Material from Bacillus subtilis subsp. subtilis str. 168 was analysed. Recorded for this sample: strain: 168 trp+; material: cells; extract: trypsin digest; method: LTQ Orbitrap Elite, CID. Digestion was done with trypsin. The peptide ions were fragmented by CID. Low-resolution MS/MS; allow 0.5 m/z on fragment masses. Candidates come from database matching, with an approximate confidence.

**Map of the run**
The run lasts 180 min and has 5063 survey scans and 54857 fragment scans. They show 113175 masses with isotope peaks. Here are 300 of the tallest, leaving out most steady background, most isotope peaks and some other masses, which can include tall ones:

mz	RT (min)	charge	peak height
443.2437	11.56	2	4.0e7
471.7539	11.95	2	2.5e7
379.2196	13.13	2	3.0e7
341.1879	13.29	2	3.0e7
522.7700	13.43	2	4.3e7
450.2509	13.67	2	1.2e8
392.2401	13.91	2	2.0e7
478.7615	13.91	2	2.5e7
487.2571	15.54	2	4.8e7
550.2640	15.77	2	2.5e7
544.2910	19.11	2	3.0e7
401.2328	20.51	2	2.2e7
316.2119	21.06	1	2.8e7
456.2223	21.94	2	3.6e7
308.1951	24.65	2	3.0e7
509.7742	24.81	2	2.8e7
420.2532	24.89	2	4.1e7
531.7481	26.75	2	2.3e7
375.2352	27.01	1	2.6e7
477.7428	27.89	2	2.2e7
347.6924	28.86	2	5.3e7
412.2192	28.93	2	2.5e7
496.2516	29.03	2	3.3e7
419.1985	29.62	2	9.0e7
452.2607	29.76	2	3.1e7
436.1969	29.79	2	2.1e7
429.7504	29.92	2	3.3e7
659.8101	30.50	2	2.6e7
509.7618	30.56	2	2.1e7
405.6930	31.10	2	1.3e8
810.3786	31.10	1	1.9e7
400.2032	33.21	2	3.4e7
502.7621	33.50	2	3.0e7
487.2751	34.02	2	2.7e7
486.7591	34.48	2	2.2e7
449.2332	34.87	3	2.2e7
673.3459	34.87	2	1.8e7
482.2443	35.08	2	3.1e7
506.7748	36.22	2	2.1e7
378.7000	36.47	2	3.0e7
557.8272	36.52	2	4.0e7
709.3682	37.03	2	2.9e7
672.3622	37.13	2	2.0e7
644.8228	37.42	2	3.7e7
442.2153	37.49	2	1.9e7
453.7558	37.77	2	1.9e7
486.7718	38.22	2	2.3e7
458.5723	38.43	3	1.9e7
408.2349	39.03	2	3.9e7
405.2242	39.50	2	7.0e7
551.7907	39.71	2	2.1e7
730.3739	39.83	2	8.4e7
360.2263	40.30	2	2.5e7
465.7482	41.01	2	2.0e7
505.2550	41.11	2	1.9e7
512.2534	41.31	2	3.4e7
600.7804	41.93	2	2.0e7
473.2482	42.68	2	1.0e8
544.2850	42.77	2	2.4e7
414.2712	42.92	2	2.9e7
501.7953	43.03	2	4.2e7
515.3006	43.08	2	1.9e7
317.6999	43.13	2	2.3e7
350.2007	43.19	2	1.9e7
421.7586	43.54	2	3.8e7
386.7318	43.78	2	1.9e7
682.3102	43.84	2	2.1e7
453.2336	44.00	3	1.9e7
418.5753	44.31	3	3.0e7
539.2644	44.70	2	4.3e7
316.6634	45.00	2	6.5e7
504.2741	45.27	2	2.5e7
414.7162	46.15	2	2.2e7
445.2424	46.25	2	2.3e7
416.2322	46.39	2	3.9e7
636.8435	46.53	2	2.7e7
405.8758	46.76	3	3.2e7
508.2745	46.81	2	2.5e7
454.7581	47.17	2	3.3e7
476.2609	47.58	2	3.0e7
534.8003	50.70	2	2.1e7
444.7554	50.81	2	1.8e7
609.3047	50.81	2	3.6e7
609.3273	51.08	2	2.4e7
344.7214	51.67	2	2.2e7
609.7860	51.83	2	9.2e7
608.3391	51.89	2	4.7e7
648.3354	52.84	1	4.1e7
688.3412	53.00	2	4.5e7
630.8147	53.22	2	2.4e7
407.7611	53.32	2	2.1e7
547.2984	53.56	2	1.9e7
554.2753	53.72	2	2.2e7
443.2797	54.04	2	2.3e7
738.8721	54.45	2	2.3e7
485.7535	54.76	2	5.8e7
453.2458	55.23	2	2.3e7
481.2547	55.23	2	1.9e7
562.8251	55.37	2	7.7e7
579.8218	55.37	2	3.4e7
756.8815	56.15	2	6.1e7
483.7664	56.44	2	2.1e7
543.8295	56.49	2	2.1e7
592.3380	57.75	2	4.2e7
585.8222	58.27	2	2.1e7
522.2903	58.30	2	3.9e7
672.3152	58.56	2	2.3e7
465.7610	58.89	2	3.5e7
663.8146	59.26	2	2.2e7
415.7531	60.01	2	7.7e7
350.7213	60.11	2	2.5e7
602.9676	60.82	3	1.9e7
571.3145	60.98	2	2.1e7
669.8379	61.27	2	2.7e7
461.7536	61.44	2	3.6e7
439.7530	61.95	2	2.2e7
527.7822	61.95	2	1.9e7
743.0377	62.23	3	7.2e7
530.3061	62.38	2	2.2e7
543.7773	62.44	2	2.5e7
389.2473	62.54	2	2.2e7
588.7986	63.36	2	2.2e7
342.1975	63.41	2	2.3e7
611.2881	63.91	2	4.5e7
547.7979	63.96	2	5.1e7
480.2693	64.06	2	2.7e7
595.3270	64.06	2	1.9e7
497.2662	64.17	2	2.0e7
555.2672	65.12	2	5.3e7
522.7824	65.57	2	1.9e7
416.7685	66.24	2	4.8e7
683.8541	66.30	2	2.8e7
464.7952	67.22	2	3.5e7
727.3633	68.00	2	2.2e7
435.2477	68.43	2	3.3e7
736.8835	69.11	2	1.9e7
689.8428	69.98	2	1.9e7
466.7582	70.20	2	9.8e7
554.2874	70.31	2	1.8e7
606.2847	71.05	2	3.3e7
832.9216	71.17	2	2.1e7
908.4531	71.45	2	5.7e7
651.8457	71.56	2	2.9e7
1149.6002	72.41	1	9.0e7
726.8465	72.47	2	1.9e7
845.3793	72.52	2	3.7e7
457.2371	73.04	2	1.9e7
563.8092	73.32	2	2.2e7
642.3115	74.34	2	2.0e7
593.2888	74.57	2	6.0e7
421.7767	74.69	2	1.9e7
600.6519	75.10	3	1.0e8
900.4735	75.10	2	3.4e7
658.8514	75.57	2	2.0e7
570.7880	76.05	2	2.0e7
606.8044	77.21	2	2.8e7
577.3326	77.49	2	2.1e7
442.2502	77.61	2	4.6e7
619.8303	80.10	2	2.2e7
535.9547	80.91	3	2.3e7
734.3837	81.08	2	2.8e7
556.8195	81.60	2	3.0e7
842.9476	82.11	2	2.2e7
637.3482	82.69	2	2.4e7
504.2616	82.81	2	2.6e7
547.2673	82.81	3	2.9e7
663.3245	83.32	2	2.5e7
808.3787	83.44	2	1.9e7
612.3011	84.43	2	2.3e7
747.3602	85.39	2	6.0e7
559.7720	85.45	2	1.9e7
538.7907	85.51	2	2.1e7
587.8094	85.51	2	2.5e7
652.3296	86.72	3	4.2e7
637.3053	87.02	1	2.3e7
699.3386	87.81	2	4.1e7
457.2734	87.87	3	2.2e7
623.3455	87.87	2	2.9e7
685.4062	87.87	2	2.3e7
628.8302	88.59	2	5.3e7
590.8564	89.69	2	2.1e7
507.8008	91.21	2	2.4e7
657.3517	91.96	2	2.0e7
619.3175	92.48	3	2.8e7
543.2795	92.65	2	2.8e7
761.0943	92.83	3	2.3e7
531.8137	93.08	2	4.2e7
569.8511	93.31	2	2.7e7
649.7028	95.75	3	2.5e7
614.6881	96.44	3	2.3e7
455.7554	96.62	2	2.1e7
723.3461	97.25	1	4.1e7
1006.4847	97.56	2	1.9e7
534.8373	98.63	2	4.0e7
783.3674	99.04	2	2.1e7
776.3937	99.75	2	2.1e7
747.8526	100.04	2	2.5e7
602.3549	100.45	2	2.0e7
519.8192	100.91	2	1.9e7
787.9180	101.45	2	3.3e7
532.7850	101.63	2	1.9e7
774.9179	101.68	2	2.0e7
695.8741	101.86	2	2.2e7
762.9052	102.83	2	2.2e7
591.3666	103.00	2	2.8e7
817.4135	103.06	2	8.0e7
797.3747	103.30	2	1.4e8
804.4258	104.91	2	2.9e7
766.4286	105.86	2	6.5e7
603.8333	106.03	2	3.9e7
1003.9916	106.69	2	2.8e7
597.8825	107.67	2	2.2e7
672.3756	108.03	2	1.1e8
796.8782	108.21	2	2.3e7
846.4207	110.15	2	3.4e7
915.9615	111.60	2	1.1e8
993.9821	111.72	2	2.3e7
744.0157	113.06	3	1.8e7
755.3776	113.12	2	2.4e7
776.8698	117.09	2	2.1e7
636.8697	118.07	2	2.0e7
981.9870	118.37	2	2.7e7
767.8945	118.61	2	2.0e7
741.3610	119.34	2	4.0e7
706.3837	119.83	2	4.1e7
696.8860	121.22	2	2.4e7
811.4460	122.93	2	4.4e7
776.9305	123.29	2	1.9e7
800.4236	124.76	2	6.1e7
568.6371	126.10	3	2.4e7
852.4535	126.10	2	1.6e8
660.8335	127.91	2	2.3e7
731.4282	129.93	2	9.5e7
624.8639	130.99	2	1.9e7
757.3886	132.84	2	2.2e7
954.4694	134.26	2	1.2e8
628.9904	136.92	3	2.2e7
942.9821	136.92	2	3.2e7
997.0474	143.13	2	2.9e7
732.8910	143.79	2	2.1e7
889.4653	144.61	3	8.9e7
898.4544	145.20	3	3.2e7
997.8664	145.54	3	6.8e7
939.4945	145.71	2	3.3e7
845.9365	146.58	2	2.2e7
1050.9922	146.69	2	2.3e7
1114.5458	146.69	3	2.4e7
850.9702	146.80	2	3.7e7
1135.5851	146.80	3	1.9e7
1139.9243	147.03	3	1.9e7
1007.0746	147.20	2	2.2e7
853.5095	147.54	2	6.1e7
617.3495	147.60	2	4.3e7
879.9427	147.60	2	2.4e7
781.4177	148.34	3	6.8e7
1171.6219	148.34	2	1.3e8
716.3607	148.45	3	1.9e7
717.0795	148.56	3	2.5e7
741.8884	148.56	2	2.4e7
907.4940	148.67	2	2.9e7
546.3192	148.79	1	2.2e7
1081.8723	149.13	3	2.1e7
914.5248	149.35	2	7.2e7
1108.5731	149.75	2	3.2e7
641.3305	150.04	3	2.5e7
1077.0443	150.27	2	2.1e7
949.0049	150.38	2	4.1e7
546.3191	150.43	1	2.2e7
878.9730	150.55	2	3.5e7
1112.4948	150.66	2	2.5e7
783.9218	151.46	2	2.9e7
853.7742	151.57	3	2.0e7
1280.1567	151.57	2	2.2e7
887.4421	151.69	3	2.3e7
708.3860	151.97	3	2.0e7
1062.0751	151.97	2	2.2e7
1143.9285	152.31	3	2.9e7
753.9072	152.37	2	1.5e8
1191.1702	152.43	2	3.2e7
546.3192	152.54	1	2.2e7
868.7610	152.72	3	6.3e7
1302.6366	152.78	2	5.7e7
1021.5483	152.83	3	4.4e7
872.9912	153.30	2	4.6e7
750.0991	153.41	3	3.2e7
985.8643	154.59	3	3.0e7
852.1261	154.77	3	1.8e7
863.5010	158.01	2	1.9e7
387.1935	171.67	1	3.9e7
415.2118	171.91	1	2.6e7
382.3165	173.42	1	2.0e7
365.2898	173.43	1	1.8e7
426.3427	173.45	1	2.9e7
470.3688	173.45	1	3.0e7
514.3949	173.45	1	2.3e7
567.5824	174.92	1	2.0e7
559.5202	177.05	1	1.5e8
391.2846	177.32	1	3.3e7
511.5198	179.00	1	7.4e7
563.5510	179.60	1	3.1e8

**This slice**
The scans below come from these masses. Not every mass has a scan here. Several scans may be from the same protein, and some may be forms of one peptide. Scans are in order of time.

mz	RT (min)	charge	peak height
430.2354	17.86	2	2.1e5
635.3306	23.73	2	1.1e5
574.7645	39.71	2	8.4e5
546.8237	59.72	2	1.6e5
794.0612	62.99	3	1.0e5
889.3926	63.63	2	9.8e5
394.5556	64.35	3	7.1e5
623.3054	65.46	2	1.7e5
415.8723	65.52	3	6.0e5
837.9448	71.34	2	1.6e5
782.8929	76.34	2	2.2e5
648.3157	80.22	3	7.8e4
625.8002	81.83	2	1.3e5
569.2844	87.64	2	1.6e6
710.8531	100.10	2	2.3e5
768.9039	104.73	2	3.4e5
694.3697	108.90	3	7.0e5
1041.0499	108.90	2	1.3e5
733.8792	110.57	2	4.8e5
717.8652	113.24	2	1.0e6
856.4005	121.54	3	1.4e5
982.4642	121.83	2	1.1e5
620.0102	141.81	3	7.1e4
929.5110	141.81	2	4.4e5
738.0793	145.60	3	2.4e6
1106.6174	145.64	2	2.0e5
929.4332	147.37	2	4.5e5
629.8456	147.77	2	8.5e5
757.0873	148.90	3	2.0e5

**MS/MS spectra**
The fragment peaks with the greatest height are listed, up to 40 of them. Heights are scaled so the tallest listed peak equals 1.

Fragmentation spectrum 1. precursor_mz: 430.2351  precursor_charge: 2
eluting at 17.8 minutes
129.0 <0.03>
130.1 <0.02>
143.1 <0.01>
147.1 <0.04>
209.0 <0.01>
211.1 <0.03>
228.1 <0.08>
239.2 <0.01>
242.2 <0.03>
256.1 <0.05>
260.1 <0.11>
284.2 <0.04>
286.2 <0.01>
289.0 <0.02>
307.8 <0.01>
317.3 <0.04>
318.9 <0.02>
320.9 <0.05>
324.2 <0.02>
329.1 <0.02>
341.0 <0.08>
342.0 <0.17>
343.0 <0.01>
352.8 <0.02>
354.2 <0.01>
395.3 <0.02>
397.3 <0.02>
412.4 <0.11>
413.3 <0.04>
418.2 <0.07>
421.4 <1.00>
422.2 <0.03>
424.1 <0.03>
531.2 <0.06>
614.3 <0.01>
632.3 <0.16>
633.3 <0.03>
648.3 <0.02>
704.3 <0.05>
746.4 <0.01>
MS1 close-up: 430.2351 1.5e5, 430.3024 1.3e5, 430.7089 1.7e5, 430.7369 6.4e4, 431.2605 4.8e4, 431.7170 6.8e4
Labelled peaks: y3 +ENR at 418.2, y4 +I at 531.2, y5 +T at 632.3, b2 +LN at 228.1, b3 +T at 329.1, b2-NH3 at 211.1, prec-H2O²⁺ at 421.4, y5 isotope at 633.3
Shortlist:
1) LNTIENR, probability 99%
Source protein: Flagellar hook-associated protein 2 (fliD, P39738)

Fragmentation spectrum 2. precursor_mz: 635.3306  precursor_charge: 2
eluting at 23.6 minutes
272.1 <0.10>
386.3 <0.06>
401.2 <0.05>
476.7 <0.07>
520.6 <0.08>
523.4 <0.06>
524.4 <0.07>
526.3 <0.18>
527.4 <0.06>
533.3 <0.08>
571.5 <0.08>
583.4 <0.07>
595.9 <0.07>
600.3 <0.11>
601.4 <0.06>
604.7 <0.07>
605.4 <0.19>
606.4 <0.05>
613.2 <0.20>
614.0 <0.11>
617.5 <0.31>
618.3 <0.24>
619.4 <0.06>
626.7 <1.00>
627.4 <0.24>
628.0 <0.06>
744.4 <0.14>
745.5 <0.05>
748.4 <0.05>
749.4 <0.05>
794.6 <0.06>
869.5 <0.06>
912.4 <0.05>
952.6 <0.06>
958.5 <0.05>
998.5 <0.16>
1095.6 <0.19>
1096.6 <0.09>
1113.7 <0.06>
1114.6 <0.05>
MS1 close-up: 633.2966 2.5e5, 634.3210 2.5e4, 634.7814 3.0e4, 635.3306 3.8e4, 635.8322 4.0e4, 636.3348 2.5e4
Labelled peaks: y4 at 526.3, y7 +TIE at 869.5, y8 +E at 998.5, y9 +D at 1113.7, b2 +RD at 272.1, b3 +E at 401.2, b6 +TIE at 744.4, b8 +LT at 958.5, b9 +H at 1095.6, prec-H2O²⁺ at 626.7, y4 isotope at 527.4, b6 isotope at 745.5, b9 isotope at 1096.6, y9 isotope at 1114.6
Shortlist:
1) RDETIELTHR, probability 99%
Source protein: Transcriptional regulatory protein WalR (walR, P37478)

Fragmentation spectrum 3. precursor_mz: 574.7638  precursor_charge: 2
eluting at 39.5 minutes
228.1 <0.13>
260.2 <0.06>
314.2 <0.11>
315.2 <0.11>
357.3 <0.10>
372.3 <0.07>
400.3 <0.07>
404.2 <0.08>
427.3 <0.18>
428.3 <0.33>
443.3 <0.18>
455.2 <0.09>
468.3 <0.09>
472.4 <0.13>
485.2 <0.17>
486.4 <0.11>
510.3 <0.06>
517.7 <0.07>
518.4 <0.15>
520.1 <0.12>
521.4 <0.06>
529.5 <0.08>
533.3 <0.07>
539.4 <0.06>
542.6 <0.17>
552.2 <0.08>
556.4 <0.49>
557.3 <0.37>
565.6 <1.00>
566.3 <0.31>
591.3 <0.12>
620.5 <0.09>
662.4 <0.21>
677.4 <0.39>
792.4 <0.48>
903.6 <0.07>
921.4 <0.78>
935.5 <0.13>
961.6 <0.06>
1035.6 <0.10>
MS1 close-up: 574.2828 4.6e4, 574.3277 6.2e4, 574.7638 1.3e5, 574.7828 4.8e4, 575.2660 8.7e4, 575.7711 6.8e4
Labelled peaks: y3 +WAK at 404.2, y4 +E at 533.3, y5 +S at 620.5, y6 +G at 677.4, y7 +D at 792.4, y8 +E at 921.4, y9 +N at 1035.6, y9²⁺ at 518.4, b2 +LN at 228.1, b3 +E at 357.3, b4 +D at 472.4, b4-NH3 at 455.2, prec-H2O²⁺ at 565.6
Shortlist:
1) LNEDGSEWAK, probability 99%
Source protein: Kinase-associated lipoprotein B (kapB, Q08429)

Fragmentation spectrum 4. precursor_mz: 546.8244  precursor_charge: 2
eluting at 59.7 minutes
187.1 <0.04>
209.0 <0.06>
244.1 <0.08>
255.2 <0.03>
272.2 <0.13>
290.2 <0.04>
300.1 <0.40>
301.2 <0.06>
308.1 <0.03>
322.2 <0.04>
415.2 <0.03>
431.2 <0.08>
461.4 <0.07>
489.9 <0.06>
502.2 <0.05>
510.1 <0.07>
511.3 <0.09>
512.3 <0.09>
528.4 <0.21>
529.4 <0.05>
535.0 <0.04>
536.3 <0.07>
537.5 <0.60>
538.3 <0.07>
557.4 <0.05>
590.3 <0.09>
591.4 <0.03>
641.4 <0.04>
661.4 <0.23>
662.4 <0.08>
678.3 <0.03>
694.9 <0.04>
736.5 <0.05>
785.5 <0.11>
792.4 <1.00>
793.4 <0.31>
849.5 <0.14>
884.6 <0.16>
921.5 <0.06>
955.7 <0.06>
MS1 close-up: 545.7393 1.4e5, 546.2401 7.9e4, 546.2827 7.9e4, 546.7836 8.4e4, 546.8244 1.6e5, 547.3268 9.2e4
Labelled peaks: y2 +PK at 244.1, y5 +TVL at 557.4, y7 +ID at 785.5, y8 +V at 884.6, y9 +A at 955.7, b2 +HA at 209.0, b3 +V at 308.1, b5 +ID at 536.3, b7 +TV at 736.5, b8 +L at 849.5, b3-H2O at 290.2, prec-H2O²⁺ at 537.5
Shortlist:
1) HAVIDTVLPK, probability 99%
Source protein: Ribulokinase (araB, P94524)

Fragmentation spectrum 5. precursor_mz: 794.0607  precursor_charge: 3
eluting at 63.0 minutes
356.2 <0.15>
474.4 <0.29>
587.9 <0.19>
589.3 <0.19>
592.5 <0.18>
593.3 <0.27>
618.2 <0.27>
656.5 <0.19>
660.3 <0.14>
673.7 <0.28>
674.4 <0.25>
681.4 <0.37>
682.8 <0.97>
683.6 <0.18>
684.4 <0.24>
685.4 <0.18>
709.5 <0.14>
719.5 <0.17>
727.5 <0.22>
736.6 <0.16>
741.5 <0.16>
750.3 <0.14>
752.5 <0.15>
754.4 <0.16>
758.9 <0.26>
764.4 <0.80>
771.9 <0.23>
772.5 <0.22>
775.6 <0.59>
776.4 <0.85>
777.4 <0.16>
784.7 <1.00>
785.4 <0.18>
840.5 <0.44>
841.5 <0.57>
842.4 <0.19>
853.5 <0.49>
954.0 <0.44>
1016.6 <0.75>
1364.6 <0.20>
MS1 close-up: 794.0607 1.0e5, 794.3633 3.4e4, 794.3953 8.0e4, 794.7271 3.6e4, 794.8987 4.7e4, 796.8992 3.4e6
Labelled peaks: y4 at 474.4, y5 +D at 589.3, y6 +Y at 752.5, y12 at 1364.6, y12²⁺ at 682.8, y13²⁺ +Y at 764.4, b7 at 754.4, b8 +V at 853.5, b9 +Y at 1016.6, b17²⁺ at 954.0
Shortlist:
1) NTSKPIIVYPNSGEQYDPETK, probability 90%
Source protein: Homocysteine S-methyltransferase YbgG (ybgG, O31463)

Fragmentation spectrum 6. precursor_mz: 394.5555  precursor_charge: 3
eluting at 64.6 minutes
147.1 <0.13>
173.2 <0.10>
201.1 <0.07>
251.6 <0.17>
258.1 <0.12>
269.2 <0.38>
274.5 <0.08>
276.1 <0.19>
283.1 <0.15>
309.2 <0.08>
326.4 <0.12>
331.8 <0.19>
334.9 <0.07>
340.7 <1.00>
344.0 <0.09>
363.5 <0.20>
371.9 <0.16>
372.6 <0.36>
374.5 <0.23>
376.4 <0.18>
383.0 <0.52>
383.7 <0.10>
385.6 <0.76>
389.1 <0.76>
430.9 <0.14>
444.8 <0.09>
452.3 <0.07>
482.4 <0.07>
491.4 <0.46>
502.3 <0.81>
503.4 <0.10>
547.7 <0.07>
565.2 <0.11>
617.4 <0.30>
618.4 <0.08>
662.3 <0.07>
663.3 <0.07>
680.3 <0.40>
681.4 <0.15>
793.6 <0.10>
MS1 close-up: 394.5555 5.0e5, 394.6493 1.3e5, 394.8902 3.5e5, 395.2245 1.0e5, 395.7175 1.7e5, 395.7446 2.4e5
Labelled peaks: y1 +K at 147.1, y2 +E at 276.1, y4 +IL at 502.3, y4²⁺ at 251.6, y5 +D at 617.4, y5²⁺ at 309.2, y8²⁺ +HNL at 491.4, y9²⁺ +L at 547.7, b2 +SL at 201.1, b4 +HN at 452.3, b5 +L at 565.2, b5²⁺ at 283.1, b6 +D at 680.3, b6²⁺ at 340.7, b7 +I at 793.6, y2-H2O at 258.1, y8-H2O²⁺ at 482.4, b6-H2O at 662.3, b6-H2O²⁺ at 331.8, b8-H2O²⁺ at 444.8, a2 at 173.2, y4 isotope at 503.4, y5 isotope at 618.4, b6 isotope at 681.4
Shortlist:
1) SLHNLDILEK, probability 99%
Source protein: Kinase-associated lipoprotein B (kapB, Q08429)

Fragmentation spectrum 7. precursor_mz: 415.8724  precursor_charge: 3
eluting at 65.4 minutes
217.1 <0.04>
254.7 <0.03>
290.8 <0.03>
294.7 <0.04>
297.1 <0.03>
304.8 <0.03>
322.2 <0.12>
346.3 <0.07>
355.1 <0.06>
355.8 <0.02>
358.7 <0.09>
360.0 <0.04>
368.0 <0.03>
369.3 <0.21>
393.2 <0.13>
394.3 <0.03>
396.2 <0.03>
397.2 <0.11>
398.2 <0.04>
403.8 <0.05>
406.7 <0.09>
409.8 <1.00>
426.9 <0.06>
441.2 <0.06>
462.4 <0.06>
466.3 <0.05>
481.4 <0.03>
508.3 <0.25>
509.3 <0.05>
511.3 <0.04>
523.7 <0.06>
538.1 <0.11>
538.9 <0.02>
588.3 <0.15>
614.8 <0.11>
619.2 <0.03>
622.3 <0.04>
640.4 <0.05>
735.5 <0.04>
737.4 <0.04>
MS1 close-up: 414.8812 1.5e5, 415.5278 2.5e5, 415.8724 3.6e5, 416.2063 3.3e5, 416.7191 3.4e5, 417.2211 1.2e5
Labelled peaks: y3 +HER at 441.2, y4 +F at 588.3, y5 +F at 735.5, y7²⁺ +VP at 466.3, y8²⁺ +D at 523.7, b5 at 511.3, b3-H2O at 297.1, b4-H2O at 396.2, b4-NH3 at 397.2, prec-H2O³⁺ at 409.8, b4-NH3 isotope at 398.2
Shortlist:
1) QADVPFFHER, probability 98%
Source protein: Kinase-associated lipoprotein B (kapB, Q08429)

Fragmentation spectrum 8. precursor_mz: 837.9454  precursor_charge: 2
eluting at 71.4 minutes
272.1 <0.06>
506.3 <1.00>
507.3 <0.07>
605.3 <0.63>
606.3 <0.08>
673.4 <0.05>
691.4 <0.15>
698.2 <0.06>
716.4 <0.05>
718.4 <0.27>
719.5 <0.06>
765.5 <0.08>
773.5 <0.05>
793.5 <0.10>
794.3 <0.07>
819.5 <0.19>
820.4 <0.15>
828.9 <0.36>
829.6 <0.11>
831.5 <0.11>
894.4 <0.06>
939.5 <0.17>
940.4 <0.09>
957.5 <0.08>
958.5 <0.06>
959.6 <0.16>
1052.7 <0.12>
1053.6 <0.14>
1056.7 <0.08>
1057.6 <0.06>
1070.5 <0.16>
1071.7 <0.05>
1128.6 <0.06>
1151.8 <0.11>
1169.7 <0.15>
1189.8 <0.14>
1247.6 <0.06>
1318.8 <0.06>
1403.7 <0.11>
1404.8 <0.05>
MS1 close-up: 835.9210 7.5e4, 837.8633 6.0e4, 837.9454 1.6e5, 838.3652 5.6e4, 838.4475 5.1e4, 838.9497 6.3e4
Labelled peaks: y2 +PR at 272.1, y4 +PH at 506.3, y5 +V at 605.3, y6 +I at 718.4, y7 +L at 831.5, y8 +Q at 959.6, y10 +TE at 1189.8, y11 +E at 1318.8, y13²⁺ +NI at 773.5, b8 at 957.5, b9 +I at 1070.5, b10 +V at 1169.7, b12 +PH at 1403.7, b6-H2O at 698.2, b8-H2O at 939.5, b9-H2O at 1052.7, b9-NH3 at 1053.6, prec-H2O²⁺ at 828.9, y4 isotope at 507.3, y5 isotope at 606.3, y6 isotope at 719.5, b8 isotope at 958.5, b9 isotope at 1071.7, b12 isotope at 1404.8
Shortlist:
1) ENIETEQLIVPHPR, probability 99%
Source protein: 2-amino-4-hydroxy-6-hydroxymethyldihydropteridine pyrophosphokinase (folK, P29252)

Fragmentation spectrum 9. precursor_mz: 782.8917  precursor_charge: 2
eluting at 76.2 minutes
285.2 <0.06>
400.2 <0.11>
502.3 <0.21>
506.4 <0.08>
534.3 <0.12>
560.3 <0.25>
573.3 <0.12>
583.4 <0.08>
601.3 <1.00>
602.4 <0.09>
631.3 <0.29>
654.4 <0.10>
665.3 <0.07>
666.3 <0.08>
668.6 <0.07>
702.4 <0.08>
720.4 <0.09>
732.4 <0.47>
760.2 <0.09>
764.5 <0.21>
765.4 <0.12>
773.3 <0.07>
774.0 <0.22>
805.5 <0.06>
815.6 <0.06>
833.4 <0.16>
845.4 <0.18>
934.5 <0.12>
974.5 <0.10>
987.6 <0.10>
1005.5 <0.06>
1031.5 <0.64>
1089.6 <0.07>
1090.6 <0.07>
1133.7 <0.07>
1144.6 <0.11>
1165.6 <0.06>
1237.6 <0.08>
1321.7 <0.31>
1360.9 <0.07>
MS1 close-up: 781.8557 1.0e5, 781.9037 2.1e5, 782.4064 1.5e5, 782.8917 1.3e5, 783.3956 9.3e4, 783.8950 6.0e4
Labelled peaks: y3 +RPQ at 400.2, y4 +C(+57.02) at 560.3, y5 +A at 631.3, y6 +T at 732.4, y7 +I at 845.4, y8 +E at 974.5, y9 +G at 1031.5, y10 +I at 1144.6, y11²⁺ +Y at 654.4, b5 at 534.3, b7 +GE at 720.4, b8 +I at 833.4, b9 +T at 934.5, b10 +A at 1005.5, b11 +C(+57.02) at 1165.6, b12 +R at 1321.7, b6-H2O at 573.3, b7-H2O at 702.4, b8-H2O at 815.6, b10-H2O at 987.6, a5 at 506.4, a8 at 805.5, prec-H2O²⁺ at 774.0
Shortlist:
1) TGVYIGEITAC(+57.02)RPQ, probability 99%
Source protein: Kinase-associated lipoprotein B (kapB, Q08429)

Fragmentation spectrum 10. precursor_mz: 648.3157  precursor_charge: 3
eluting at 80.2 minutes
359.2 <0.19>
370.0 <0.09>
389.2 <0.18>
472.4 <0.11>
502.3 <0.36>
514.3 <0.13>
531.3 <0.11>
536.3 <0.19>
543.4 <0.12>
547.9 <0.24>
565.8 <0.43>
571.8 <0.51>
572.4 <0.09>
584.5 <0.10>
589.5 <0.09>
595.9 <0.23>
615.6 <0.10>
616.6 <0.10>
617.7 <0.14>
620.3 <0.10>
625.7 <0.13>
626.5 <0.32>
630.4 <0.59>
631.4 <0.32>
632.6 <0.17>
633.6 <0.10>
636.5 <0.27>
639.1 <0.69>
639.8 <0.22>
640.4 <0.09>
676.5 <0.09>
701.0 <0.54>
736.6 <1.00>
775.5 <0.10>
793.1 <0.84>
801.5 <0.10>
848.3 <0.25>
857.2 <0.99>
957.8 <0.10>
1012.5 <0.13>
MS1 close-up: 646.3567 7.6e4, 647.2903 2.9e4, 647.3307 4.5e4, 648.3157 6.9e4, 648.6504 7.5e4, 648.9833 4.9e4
Labelled peaks: y9²⁺ at 536.3, y11²⁺ +EA at 636.5, y12²⁺ +E at 701.0, y13²⁺ +A at 736.6, y14²⁺ +I at 793.1, y15²⁺ +Q at 857.2, y16³⁺ +M at 615.6, b3 +VMQ at 359.2, b4 +I at 472.4, b5 +A at 543.4, b7 +EE at 801.5, y10²⁺ or y15³⁺ at 571.8
Shortlist:
1) VMQIAEEAPHIYEAADR, probability 90%
Source protein: Ribulokinase (araB, P94524)

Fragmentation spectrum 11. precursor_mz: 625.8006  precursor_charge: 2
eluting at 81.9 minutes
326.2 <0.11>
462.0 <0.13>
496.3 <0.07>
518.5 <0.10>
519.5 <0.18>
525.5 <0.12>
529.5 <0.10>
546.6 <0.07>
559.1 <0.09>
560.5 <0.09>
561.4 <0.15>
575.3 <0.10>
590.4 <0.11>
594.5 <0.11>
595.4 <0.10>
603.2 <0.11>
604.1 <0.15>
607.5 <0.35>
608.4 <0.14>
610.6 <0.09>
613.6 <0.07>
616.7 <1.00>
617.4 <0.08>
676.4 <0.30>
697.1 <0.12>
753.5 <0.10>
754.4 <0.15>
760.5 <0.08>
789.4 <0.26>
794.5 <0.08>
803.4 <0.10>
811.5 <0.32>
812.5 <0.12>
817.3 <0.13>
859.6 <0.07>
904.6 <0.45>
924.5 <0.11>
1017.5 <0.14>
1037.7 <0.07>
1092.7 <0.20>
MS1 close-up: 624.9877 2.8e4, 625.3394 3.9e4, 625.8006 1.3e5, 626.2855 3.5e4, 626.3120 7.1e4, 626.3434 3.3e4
Labelled peaks: y5 at 561.4, y6 +D at 676.4, y7 +I at 789.4, y8 +D at 904.6, y9²⁺ +M at 518.5, y10 +G at 1092.7, y11²⁺ +S at 590.4, b5 at 462.0, b6 +I at 575.3, b10 at 1017.5, prec-H2O²⁺ at 616.7
Shortlist:
1) ASGMDIDDIVSK, probability 99%
Source protein: Flagellar hook-associated protein 2 (fliD, P39738)

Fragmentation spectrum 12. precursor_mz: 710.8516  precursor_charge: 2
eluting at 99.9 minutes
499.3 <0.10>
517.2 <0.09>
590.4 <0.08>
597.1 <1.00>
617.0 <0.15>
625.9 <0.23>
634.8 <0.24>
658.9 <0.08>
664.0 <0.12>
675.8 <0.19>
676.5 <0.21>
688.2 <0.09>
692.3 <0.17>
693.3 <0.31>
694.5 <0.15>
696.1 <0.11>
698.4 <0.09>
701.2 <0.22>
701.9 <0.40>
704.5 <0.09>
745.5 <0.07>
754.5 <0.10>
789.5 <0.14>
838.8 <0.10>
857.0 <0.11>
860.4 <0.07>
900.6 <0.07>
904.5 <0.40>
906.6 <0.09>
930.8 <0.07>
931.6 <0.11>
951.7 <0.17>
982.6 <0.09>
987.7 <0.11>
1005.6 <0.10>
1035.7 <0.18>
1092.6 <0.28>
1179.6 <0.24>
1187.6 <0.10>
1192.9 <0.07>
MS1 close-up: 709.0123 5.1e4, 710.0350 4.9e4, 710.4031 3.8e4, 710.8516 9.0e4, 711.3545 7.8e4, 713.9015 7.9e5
Compared with scan 11, this peptide measures about 170.10 Da heavier. Shared peaks include scan 11's y6, y7, y8, y10 and y11²⁺. Moved by the same mass: that scan's b6 to 745.5 (b8 here), b10 to 1187.6 (b12 here).
Labelled peaks: y6 at 676.5, y7 +I at 789.5, y8 +D at 904.5, y9 +M at 1035.7, y10 +G at 1092.6, y11 +S at 1179.6, y11²⁺ at 590.4, y12²⁺ +A at 625.9, b6 at 517.2, b8 +DI at 745.5, b9 +D at 860.4, b12 +DIV at 1187.6, b6-H2O at 499.3, prec-H2O²⁺ at 701.9
Shortlist:
1) GLASGMDIDDIVSK, probability 99%
Source protein: Flagellar hook-associated protein 2 (fliD, P39738)

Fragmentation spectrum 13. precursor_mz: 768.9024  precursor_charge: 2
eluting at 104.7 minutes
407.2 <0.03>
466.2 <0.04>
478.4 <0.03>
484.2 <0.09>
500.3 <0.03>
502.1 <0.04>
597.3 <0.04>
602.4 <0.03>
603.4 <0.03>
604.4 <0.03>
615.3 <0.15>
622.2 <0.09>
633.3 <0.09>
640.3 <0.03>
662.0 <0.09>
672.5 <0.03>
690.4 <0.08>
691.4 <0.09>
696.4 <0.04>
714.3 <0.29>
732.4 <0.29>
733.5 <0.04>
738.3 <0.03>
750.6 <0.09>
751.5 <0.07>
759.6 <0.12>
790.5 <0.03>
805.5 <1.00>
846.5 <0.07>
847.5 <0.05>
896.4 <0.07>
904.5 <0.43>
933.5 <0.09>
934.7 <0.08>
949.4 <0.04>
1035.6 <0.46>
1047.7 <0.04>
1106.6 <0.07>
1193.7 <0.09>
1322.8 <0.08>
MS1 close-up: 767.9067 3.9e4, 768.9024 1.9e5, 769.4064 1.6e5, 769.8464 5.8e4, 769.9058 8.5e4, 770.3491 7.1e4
Labelled peaks: y3 +FLK at 407.2, y4 +A at 478.4, y7 +PTE at 805.5, y8 +V at 904.5, y9 +M at 1035.6, y10 +A at 1106.6, y11 +S at 1193.7, y11²⁺ at 597.3, y12 +E at 1322.8, y12²⁺ at 662.0, b6 at 633.3, b7 +V at 732.4, y6-H2O at 690.4, y6-NH3 at 691.4, b5-H2O at 484.2, b6-H2O at 615.3, b7-H2O at 714.3, b7 isotope at 733.5
Shortlist:
1) TIESAMVPTEAFLK, probability 99%
Source protein: Phospholipase YtpA (ytpA, O34705)

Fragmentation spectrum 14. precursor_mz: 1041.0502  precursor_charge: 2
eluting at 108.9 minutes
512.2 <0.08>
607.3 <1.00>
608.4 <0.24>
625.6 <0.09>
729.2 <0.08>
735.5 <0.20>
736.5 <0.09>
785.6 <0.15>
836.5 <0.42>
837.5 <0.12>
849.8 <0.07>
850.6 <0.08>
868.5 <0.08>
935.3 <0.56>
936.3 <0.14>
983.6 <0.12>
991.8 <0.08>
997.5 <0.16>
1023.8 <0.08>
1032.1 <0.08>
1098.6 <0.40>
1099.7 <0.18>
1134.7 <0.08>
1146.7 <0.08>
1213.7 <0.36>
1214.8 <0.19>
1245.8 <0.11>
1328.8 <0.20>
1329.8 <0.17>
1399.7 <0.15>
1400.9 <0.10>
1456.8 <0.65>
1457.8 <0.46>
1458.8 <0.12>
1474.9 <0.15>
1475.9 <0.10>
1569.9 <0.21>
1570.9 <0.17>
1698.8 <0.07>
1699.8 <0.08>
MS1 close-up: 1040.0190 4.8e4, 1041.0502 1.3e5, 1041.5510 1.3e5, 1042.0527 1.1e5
Labelled peaks: y5 at 607.3, y7 +TK at 836.5, y9 +YV at 1098.6, y10 +D at 1213.7, y11 +D at 1328.8, y12 +A at 1399.7, y13 +G at 1456.8, y14 +I at 1569.9, y14²⁺ at 785.6, y15 +E at 1698.8, y15²⁺ at 849.8, y17²⁺ +GL at 935.3, y18²⁺ +I at 991.8, b5 at 512.2, b6 +I at 625.6, b9 +GAD at 868.5, b10 +D at 983.6, b11 +Y at 1146.7, b12 +V at 1245.8, b14 +TK at 1474.9, y13²⁺ or b14-H2O²⁺ at 729.2, y6 or b8-H2O at 735.5, prec-H2O²⁺ at 1032.1, y5 isotope at 608.4, y7 isotope at 837.5, y9 isotope at 1099.7, y10 isotope at 1214.8, y11 isotope at 1329.8, y12 isotope at 1400.9, y13 isotope at 1457.8, b14 isotope at 1475.9, y14 isotope at 1570.9, y15 isotope at 1699.8
Shortlist:
1) VIGLEIGADDYVTKPFSTR, probability 99%
Source protein: Transcriptional regulatory protein WalR (walR, P37478)

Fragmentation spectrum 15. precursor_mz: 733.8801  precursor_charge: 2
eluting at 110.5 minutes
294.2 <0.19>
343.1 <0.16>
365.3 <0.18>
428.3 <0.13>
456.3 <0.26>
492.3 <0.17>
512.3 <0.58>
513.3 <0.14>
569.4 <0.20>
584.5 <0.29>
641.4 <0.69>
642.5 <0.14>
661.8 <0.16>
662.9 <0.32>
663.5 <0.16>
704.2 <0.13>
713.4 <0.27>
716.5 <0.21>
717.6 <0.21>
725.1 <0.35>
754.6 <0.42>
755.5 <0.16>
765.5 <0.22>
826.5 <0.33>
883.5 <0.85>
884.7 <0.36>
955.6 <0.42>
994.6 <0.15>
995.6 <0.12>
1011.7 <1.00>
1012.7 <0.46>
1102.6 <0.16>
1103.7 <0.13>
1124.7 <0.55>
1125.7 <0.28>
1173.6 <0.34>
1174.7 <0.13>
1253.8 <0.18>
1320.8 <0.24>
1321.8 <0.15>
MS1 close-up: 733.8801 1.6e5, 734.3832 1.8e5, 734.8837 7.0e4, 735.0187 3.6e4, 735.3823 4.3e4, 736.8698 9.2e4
Labelled peaks: y2 +FK at 294.2, y3 +A at 365.3, y4 +F at 512.3, y5 +E at 641.4, y6 +I at 754.6, y7 +E at 883.5, y8 +Q at 1011.7, y9 +L at 1124.7, y10 +E at 1253.8, y11²⁺ +A at 662.9, b4 at 343.1, b5 +L at 456.3, b6 +Q at 584.5, b7 +E at 713.4, b8 +I at 826.5, b9 +E at 955.6, b10 +F at 1102.6, b11 +A at 1173.6, b12 +F at 1320.8, y8-NH3 at 994.6, a5 at 428.3, prec-H2O²⁺ at 725.1, y4 isotope at 513.3, y5 isotope at 642.5, y6 isotope at 755.5, y7 isotope at 884.7, y8 isotope at 1012.7, b10 isotope at 1103.7, y9 isotope at 1125.7, b11 isotope at 1174.7, b12 isotope at 1321.8
Shortlist:
1) AAAELQEIEFAFK, probability 99%
Source protein: Major myo-inositol transporter IolT (iolT, O34718)

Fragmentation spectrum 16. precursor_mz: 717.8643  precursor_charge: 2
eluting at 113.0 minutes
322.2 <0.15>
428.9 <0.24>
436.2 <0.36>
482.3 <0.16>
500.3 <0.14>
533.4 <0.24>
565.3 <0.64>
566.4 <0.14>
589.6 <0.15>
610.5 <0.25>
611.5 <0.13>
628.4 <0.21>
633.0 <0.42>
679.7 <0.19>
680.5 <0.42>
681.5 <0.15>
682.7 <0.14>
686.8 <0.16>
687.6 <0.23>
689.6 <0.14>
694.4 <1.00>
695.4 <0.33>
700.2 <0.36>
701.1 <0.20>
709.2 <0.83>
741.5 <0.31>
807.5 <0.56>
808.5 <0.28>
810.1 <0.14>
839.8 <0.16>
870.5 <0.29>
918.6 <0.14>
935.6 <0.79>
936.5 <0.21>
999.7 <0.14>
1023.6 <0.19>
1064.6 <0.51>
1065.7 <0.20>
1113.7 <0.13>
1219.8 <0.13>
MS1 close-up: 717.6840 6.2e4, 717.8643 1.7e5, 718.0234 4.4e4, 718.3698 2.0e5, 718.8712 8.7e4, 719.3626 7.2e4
Labelled peaks: y2 +FR at 322.2, y3 +N at 436.2, y4 +E at 565.3, y5 +E at 694.4, y6 +L at 807.5, y7 +Q at 935.6, y8 +E at 1064.6, y9²⁺ +L at 589.6, y10²⁺ +S at 633.0, y11²⁺ +L at 689.6, b5 at 500.3, b6 +Q at 628.4, b7 +L at 741.5, b8 +E at 870.5, b10 +EN at 1113.7, b5-H2O at 482.3, prec-H2O²⁺ at 709.2, y4 isotope at 566.4, y5 isotope at 695.4, y6 isotope at 808.5, y7 isotope at 936.5, y8 isotope at 1065.7
Shortlist:
1) GLSLEQLEENFR, probability 99%
Source protein: Major myo-inositol transporter IolT (iolT, O34718)

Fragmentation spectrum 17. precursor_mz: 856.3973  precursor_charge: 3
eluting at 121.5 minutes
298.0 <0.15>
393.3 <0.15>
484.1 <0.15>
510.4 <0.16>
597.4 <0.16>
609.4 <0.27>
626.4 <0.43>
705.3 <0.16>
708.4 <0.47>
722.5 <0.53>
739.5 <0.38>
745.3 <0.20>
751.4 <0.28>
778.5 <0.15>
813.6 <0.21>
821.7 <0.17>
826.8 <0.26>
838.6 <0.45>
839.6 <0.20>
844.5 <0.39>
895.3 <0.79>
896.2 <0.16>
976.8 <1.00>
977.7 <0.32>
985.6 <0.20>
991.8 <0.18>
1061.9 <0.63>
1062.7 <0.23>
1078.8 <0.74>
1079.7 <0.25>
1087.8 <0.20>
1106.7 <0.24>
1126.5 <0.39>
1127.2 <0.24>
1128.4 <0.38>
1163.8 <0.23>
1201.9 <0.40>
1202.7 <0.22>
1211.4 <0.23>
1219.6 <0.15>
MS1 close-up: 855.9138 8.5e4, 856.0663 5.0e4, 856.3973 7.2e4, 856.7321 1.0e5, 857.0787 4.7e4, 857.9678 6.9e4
Labelled peaks: y3 +VFK at 393.3, y8²⁺ at 510.4, y13²⁺ at 826.8, y14²⁺ +H at 895.3, y15²⁺ +Y at 976.8, y17²⁺ +GL at 1061.9, y17³⁺ at 708.4, y18²⁺ +E at 1126.5, y18³⁺ at 751.4, y19²⁺ +W at 1219.6, y19³⁺ at 813.6, b6 at 778.5, b17²⁺ at 1087.8, b2-H2O at 298.0, b4-H2O at 484.1, y14³⁺ or b5-H2O at 597.4
Shortlist:
1) EWEGLYHEIFN(+0.98)EPEREDVFK, probability 60%
Source protein: Phospholipase YtpA (ytpA, O34705), if the peptide is right

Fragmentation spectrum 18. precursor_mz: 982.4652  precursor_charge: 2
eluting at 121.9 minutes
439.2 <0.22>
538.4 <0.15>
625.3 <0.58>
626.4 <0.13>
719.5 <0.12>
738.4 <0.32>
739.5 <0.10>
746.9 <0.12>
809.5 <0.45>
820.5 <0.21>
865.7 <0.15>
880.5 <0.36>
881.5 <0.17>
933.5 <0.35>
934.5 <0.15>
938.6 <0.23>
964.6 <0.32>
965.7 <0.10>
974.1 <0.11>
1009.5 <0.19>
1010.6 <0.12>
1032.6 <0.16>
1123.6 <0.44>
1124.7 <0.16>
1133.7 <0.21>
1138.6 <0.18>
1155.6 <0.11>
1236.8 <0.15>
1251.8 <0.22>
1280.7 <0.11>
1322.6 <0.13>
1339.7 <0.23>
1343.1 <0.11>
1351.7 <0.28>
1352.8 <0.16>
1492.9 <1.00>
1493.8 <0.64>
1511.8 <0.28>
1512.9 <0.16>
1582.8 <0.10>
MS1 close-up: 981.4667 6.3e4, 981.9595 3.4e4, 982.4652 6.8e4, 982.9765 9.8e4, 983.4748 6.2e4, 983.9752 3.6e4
Labelled peaks: y3 +YEK at 439.2, y4 +V at 538.4, y5 +S at 625.3, y6 +L at 738.4, y7 +A at 809.5, y8 +A at 880.5, y9 +E at 1009.5, y10 +N at 1123.6, y11 +L at 1236.8, y12 +D at 1351.7, y13 +C(+57.02) at 1511.8, y14 +A at 1582.8, y15²⁺ +F at 865.7, b10 at 1155.6, b12 +AL at 1339.7, b12-NH3 at 1322.6, y5 isotope at 626.4, y6 isotope at 739.5, y8 isotope at 881.5, y9 isotope at 1010.6, y10 isotope at 1124.7, y12 isotope at 1352.8, y13 isotope at 1512.9
Shortlist:
1) FSFAC(+57.02)DLNEAALSVYEK, probability 90%
Source protein: Type II methyltransferase M1.BsuMI (ydiO, O34939)

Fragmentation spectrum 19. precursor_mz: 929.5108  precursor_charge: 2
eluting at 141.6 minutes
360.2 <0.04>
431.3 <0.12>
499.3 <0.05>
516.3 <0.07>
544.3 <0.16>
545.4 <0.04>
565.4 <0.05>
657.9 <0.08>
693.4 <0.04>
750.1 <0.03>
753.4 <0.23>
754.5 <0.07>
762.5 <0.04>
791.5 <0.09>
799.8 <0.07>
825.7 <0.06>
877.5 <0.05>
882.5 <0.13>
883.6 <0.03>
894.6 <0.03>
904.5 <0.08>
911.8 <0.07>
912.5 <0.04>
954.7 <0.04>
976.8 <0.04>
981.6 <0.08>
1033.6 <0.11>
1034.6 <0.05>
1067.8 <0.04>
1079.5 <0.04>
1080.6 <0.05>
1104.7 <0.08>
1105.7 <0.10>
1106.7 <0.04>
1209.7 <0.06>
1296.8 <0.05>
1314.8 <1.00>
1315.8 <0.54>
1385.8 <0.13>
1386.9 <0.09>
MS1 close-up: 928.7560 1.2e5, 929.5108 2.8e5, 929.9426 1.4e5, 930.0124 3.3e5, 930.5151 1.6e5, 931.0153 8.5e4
Labelled peaks: y6 at 791.5, y7 +I at 904.5, y8 +E at 1033.6, y9 +A at 1104.7, y11 +PL at 1314.8, y11²⁺ at 657.9, y12 +A at 1385.8, y12²⁺ at 693.4, y13²⁺ +L at 750.1, b3 +LFV at 360.2, b8 at 825.7, b9 +E at 954.7, b10 +I at 1067.8, y11-H2O at 1296.8, b11-H2O at 1209.7, a5 at 516.3, y8 isotope at 1034.6, y11 isotope at 1315.8, y12 isotope at 1386.9
Shortlist:
1) LFVLAPLAEIC(+57.02)QQVEK, probability 99%
Source protein: 2-amino-4-hydroxy-6-hydroxymethyldihydropteridine pyrophosphokinase (folK, P29252)

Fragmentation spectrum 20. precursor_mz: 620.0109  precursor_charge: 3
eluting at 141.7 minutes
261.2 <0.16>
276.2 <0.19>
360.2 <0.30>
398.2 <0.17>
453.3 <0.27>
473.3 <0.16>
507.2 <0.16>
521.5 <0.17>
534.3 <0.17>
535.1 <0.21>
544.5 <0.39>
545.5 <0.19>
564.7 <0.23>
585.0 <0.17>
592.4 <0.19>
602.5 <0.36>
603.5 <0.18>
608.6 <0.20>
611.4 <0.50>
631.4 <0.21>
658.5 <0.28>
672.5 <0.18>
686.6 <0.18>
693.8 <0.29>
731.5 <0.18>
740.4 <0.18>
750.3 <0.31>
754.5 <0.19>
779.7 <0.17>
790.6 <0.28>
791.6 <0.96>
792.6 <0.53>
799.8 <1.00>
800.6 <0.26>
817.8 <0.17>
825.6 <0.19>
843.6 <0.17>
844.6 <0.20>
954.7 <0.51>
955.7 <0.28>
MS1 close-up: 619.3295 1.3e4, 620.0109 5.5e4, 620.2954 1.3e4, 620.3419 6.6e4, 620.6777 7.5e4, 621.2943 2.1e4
Same neutral mass as scan 19, in a different charge state and at about the same time. Recurring here: that scan's b3, b8, b9, y6 and y13²⁺.
Labelled peaks: y2 +EK at 276.2, y5 +QQV at 631.4, y6 +C(+57.02) at 791.6, y13²⁺ at 750.3, y14²⁺ +V at 799.8, b2 +LF at 261.2, b3 +V at 360.2, b4 +L at 473.3, b5 +A at 544.5, b7 +PL at 754.5, b8 +A at 825.6, b9 +E at 954.7, b10²⁺ +I at 534.3, y14-H2O²⁺ at 790.6, y6 isotope at 792.6, b9 isotope at 955.7
Shortlist:
1) LFVLAPLAEIC(+57.02)QQVEK, probability 99%
Source protein: 2-amino-4-hydroxy-6-hydroxymethyldihydropteridine pyrophosphokinase (folK, P29252)

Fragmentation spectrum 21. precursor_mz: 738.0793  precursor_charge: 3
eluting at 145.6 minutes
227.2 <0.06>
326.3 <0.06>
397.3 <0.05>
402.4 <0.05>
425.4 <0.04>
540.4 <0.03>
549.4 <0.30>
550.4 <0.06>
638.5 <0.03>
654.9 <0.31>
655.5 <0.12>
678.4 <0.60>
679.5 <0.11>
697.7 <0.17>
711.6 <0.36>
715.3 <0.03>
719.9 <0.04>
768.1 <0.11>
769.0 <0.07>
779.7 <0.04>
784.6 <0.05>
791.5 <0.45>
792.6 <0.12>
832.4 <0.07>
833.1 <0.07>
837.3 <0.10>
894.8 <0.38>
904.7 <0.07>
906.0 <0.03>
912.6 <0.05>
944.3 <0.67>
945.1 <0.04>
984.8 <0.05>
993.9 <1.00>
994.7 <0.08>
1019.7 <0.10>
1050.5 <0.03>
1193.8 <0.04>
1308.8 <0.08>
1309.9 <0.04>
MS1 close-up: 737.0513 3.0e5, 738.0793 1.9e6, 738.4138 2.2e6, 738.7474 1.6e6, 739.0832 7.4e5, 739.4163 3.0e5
Labelled peaks: y3 +NLR at 402.4, y4 +F at 549.4, y5 +E at 678.4, y6 +L at 791.5, y7 +I at 904.7, y12²⁺ at 715.3, y13²⁺ +E at 779.7, y14²⁺ +D at 837.3, y15²⁺ +D at 894.8, y16²⁺ +V at 944.3, y17²⁺ +V at 993.9, b2 +IL at 227.2, b3 +V at 326.3, b4 +V at 425.4, b5 +D at 540.4, b6 +D at 655.5, b7 +E at 784.6, b8 +K at 912.6, b11 +PIA at 1193.8, b12 +D at 1308.8, b12²⁺ at 654.9, b13²⁺ +I at 711.6, b14²⁺ +L at 768.1, b15²⁺ +E at 832.4, b18²⁺ or y8 at 1019.7, y4 isotope at 550.4, y5 isotope at 679.5, y6 isotope at 792.6, b12 isotope at 1309.9
Shortlist:
1) ILVVDDEKPIADILEFNLR, probability 99%
Source protein: Transcriptional regulatory protein WalR (walR, P37478)

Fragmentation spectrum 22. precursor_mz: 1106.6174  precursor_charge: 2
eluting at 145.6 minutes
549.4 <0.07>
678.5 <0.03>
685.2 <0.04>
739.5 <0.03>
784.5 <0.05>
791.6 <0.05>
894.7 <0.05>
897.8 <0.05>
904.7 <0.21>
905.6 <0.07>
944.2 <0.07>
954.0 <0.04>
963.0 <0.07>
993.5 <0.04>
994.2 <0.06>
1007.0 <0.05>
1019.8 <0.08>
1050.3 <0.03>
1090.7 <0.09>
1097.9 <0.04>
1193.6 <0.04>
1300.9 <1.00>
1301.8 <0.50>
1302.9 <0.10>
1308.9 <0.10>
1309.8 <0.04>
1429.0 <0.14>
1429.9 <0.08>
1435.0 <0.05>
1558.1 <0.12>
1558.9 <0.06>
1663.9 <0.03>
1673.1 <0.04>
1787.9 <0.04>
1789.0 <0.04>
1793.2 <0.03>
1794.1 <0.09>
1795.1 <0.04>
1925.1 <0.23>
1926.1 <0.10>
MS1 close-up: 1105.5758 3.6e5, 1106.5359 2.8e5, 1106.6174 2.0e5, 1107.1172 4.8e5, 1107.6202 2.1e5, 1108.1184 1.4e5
Same neutral mass as scan 21, at another charge and at about the same time. Shared peaks include that scan's b7, b12, y4, y5, y6, y7 and y16²⁺.
Labelled peaks: y4 at 549.4, y5 +E at 678.5, y6 +L at 791.6, y7 +I at 904.7, y8 +D at 1019.8, y9 +A at 1090.7, y11 +PI at 1300.9, y12 +K at 1429.0, y13 +E at 1558.1, y14 +D at 1673.1, y15 +D at 1787.9, y16²⁺ +V at 944.2, y18²⁺ +LV at 1050.3, b7 at 784.5, b12 at 1308.9, b15 +ILE at 1663.9, b17 +FN at 1925.1, b16-H2O at 1793.2, b16-NH3 at 1794.1, prec-H2O²⁺ at 1097.9, y7 isotope at 905.6, y11 isotope at 1301.8, b12 isotope at 1309.8, y12 isotope at 1429.9, y13 isotope at 1558.9, y15 isotope at 1789.0, b16-NH3 isotope at 1795.1, b17 isotope at 1926.1
Shortlist:
1) ILVVDDEKPIADILEFNLR, probability 99%
Source protein: Transcriptional regulatory protein WalR (walR, P37478)

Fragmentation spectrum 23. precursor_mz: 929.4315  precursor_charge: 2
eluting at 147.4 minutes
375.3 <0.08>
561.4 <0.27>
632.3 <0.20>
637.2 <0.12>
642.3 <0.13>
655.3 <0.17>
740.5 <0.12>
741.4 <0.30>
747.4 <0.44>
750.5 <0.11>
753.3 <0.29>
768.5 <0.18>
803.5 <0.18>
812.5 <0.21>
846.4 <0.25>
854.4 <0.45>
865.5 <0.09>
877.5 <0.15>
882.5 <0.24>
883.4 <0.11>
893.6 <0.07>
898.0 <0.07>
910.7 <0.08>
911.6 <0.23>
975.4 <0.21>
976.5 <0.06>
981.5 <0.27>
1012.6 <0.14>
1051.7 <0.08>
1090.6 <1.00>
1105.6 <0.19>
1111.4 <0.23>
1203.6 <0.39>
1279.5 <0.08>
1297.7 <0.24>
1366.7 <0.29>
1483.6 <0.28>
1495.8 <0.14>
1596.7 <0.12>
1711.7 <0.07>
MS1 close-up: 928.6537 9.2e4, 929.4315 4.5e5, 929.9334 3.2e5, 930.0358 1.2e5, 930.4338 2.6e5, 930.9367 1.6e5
Labelled peaks: y3 +IDK at 375.3, y4 +W at 561.4, y5 +A at 632.3, y6 +D at 747.4, y7 +V at 846.4, y8 +E at 975.4, y9 +D at 1090.6, y10 +I at 1203.6, y11 +Y at 1366.7, y12 +E at 1495.8, y13²⁺ +Q at 812.5, b5 at 655.3, b6 +I at 768.5, b8 +DE at 1012.6, b9 +V at 1111.4, b11 +DA at 1297.7, b12 +W at 1483.6, b13 +I at 1596.7, b14 +D at 1711.7, y13-H2O²⁺ at 803.5, b5-H2O at 637.2, b6-H2O at 750.5, b7-H2O at 865.5, b11-H2O at 1279.5, a6 at 740.5, y8 isotope at 976.5
Shortlist:
1) SFQEYIDEVDAWIDK, probability 99%
Source protein: Phospholipase YtpA (ytpA, O34705)

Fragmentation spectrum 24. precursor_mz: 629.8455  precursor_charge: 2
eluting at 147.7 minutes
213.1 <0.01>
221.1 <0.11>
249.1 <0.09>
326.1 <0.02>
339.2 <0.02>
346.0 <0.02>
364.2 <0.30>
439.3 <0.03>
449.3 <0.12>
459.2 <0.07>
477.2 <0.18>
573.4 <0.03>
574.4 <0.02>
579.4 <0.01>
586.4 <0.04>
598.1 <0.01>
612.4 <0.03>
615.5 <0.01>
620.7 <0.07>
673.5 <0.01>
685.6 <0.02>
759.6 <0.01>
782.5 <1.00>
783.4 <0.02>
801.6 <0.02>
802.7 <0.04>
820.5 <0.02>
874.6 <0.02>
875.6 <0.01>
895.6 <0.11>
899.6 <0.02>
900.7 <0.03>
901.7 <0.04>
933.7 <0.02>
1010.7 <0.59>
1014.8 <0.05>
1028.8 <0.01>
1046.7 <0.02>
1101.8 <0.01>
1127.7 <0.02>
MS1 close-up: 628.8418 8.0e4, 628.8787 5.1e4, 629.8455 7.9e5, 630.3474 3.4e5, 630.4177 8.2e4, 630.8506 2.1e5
Labelled peaks: y2 +GH at 213.1, y3 +L at 326.1, y4 +L at 439.3, y5 +F at 586.4, y7 +PV at 782.5, y8 +L at 895.6, y9 +D at 1010.7, b2 +TF at 249.1, b3 +D at 364.2, b4 +L at 477.2, b5 +P at 574.4, b7 +VF at 820.5, b9 +LL at 1046.7, b4-H2O at 459.2, a2 at 221.1, a4 at 449.3, y7 isotope at 783.4
Shortlist:
1) TFDLPVFLLGH, probability 99%
Source protein: Phospholipase YtpA (ytpA, O34705)

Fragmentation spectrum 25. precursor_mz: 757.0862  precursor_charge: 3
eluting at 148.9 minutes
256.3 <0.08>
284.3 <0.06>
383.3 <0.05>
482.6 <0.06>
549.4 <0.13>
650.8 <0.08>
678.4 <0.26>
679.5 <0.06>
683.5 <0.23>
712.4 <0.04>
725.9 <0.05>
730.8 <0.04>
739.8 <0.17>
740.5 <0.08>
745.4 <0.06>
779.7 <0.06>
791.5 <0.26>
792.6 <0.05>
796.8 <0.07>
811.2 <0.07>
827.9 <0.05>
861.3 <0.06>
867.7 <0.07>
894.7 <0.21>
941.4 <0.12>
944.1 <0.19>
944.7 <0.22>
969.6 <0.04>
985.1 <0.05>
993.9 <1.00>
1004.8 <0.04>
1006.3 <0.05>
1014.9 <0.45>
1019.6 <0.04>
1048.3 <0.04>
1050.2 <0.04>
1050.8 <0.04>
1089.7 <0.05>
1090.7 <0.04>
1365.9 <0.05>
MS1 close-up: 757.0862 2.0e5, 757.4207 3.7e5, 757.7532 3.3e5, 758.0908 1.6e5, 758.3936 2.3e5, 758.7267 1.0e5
Relative to scan 22, this peptide measures about 57.02 Da heavier. The peaks in common include that scan's y4, y5, y6, y8, y16²⁺ and y18²⁺. Moved by the same mass: scan 22's b12 to 1365.9.
Labelled peaks: y4 at 549.4, y5 +E at 678.4, y6 +L at 791.5, y8 +DI at 1019.6, y11²⁺ +PIA at 650.8, y13²⁺ +EK at 779.7, y15²⁺ +DD at 894.7, y16²⁺ +V at 944.1, y17²⁺ +V at 993.9, y18²⁺ +L at 1050.2, b2 +(+57.02)-IL at 284.3, b3 +V at 383.3, b4 +V at 482.6, b6 +DD at 712.4, b8 +EK at 969.6, b12 at 1365.9, b12²⁺ at 683.5, b13²⁺ +I at 739.8, b14²⁺ +L at 796.8, b15²⁺ +E at 861.3, b18²⁺ +FNL at 1048.3, a2 at 256.3, y5 isotope at 679.5, y6 isotope at 792.6
Shortlist:
1) (+57.02)-ILVVDDEKPIADILEFNLR, probability 85%
Source protein: Transcriptional regulatory protein WalR (walR, P37478)

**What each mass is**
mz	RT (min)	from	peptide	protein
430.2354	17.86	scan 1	LNTIENR	fliD
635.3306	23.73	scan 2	RDETIELTHR	walR
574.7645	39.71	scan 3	LNEDGSEWAK	kapB
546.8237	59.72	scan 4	HAVIDTVLPK	araB
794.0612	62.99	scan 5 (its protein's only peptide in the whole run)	NTSKPIIVYPNSGEQYDPETK	ybgG (rests on one peptide)
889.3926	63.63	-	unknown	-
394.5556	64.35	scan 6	SLHNLDILEK	kapB
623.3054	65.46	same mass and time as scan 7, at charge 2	QADVPFFHER	kapB
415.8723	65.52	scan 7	QADVPFFHER	kapB
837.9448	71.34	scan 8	ENIETEQLIVPHPR	folK
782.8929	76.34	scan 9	TGVYIGEITAC(+57.02)RPQ	kapB
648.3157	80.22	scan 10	VMQIAEEAPHIYEAADR	araB
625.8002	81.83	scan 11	ASGMDIDDIVSK	fliD
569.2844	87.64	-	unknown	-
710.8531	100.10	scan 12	GLASGMDIDDIVSK	fliD
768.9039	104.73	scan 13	TIESAMVPTEAFLK	ytpA
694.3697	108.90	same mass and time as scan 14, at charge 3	VIGLEIGADDYVTKPFSTR	walR
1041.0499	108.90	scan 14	VIGLEIGADDYVTKPFSTR	walR
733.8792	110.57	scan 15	AAAELQEIEFAFK	iolT
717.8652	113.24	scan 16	GLSLEQLEENFR	iolT
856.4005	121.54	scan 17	EWEGLYHEIFN(+0.98)EPEREDVFK (uncertain)	ytpA, if the peptide is right
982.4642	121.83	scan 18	FSFAC(+57.02)DLNEAALSVYEK	ydiO
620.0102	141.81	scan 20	LFVLAPLAEIC(+57.02)QQVEK	folK
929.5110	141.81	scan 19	LFVLAPLAEIC(+57.02)QQVEK	folK
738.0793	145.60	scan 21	ILVVDDEKPIADILEFNLR	walR
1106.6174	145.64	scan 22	ILVVDDEKPIADILEFNLR	walR
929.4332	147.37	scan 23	SFQEYIDEVDAWIDK	ytpA
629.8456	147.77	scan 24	TFDLPVFLLGH	ytpA
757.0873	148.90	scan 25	(+57.02)-ILVVDDEKPIADILEFNLR	walR

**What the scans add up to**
- Scans 1, 11 and 12: 3 peptides of Flagellar hook-associated protein 2 (fliD, P39738). These scans cover residues 7-20 and 464-470 of its 498 residues.
- Scans 2, 14, 21, 22 and 25: 3 peptides of Transcriptional regulatory protein WalR (walR, P37478). These scans cover residues 5-23, 89-107 and 152-161 of its 235 residues.
- Scans 3, 6, 7 and 9: 4 peptides of Kinase-associated lipoprotein B (kapB, Q08429). These scans cover residues 16-29, 52-61, 102-111 and 113-122 of its 128 residues.
- Scans 4 and 10: 2 peptides of Ribulokinase (araB, P94524). These scans cover residues 36-45 and 163-179 of its 560 residues.
- Scans 8, 19 and 20: 2 peptides of 2-amino-4-hydroxy-6-hydroxymethyldihydropteridine pyrophosphokinase (folK, P29252). These scans cover residues 105-118 and 123-138 of its 167 residues.
- Scans 13, 23 and 24: 3 peptides of Phospholipase YtpA (ytpA, O34705). These scans cover residues 60-74, 77-87 and 182-195 of its 259 residues. Scan 17 may belong here too.
- Scans 15 and 16: 2 peptides of Major myo-inositol transporter IolT (iolT, O34718). These scans cover residues 223-235 and 445-456 of its 473 residues.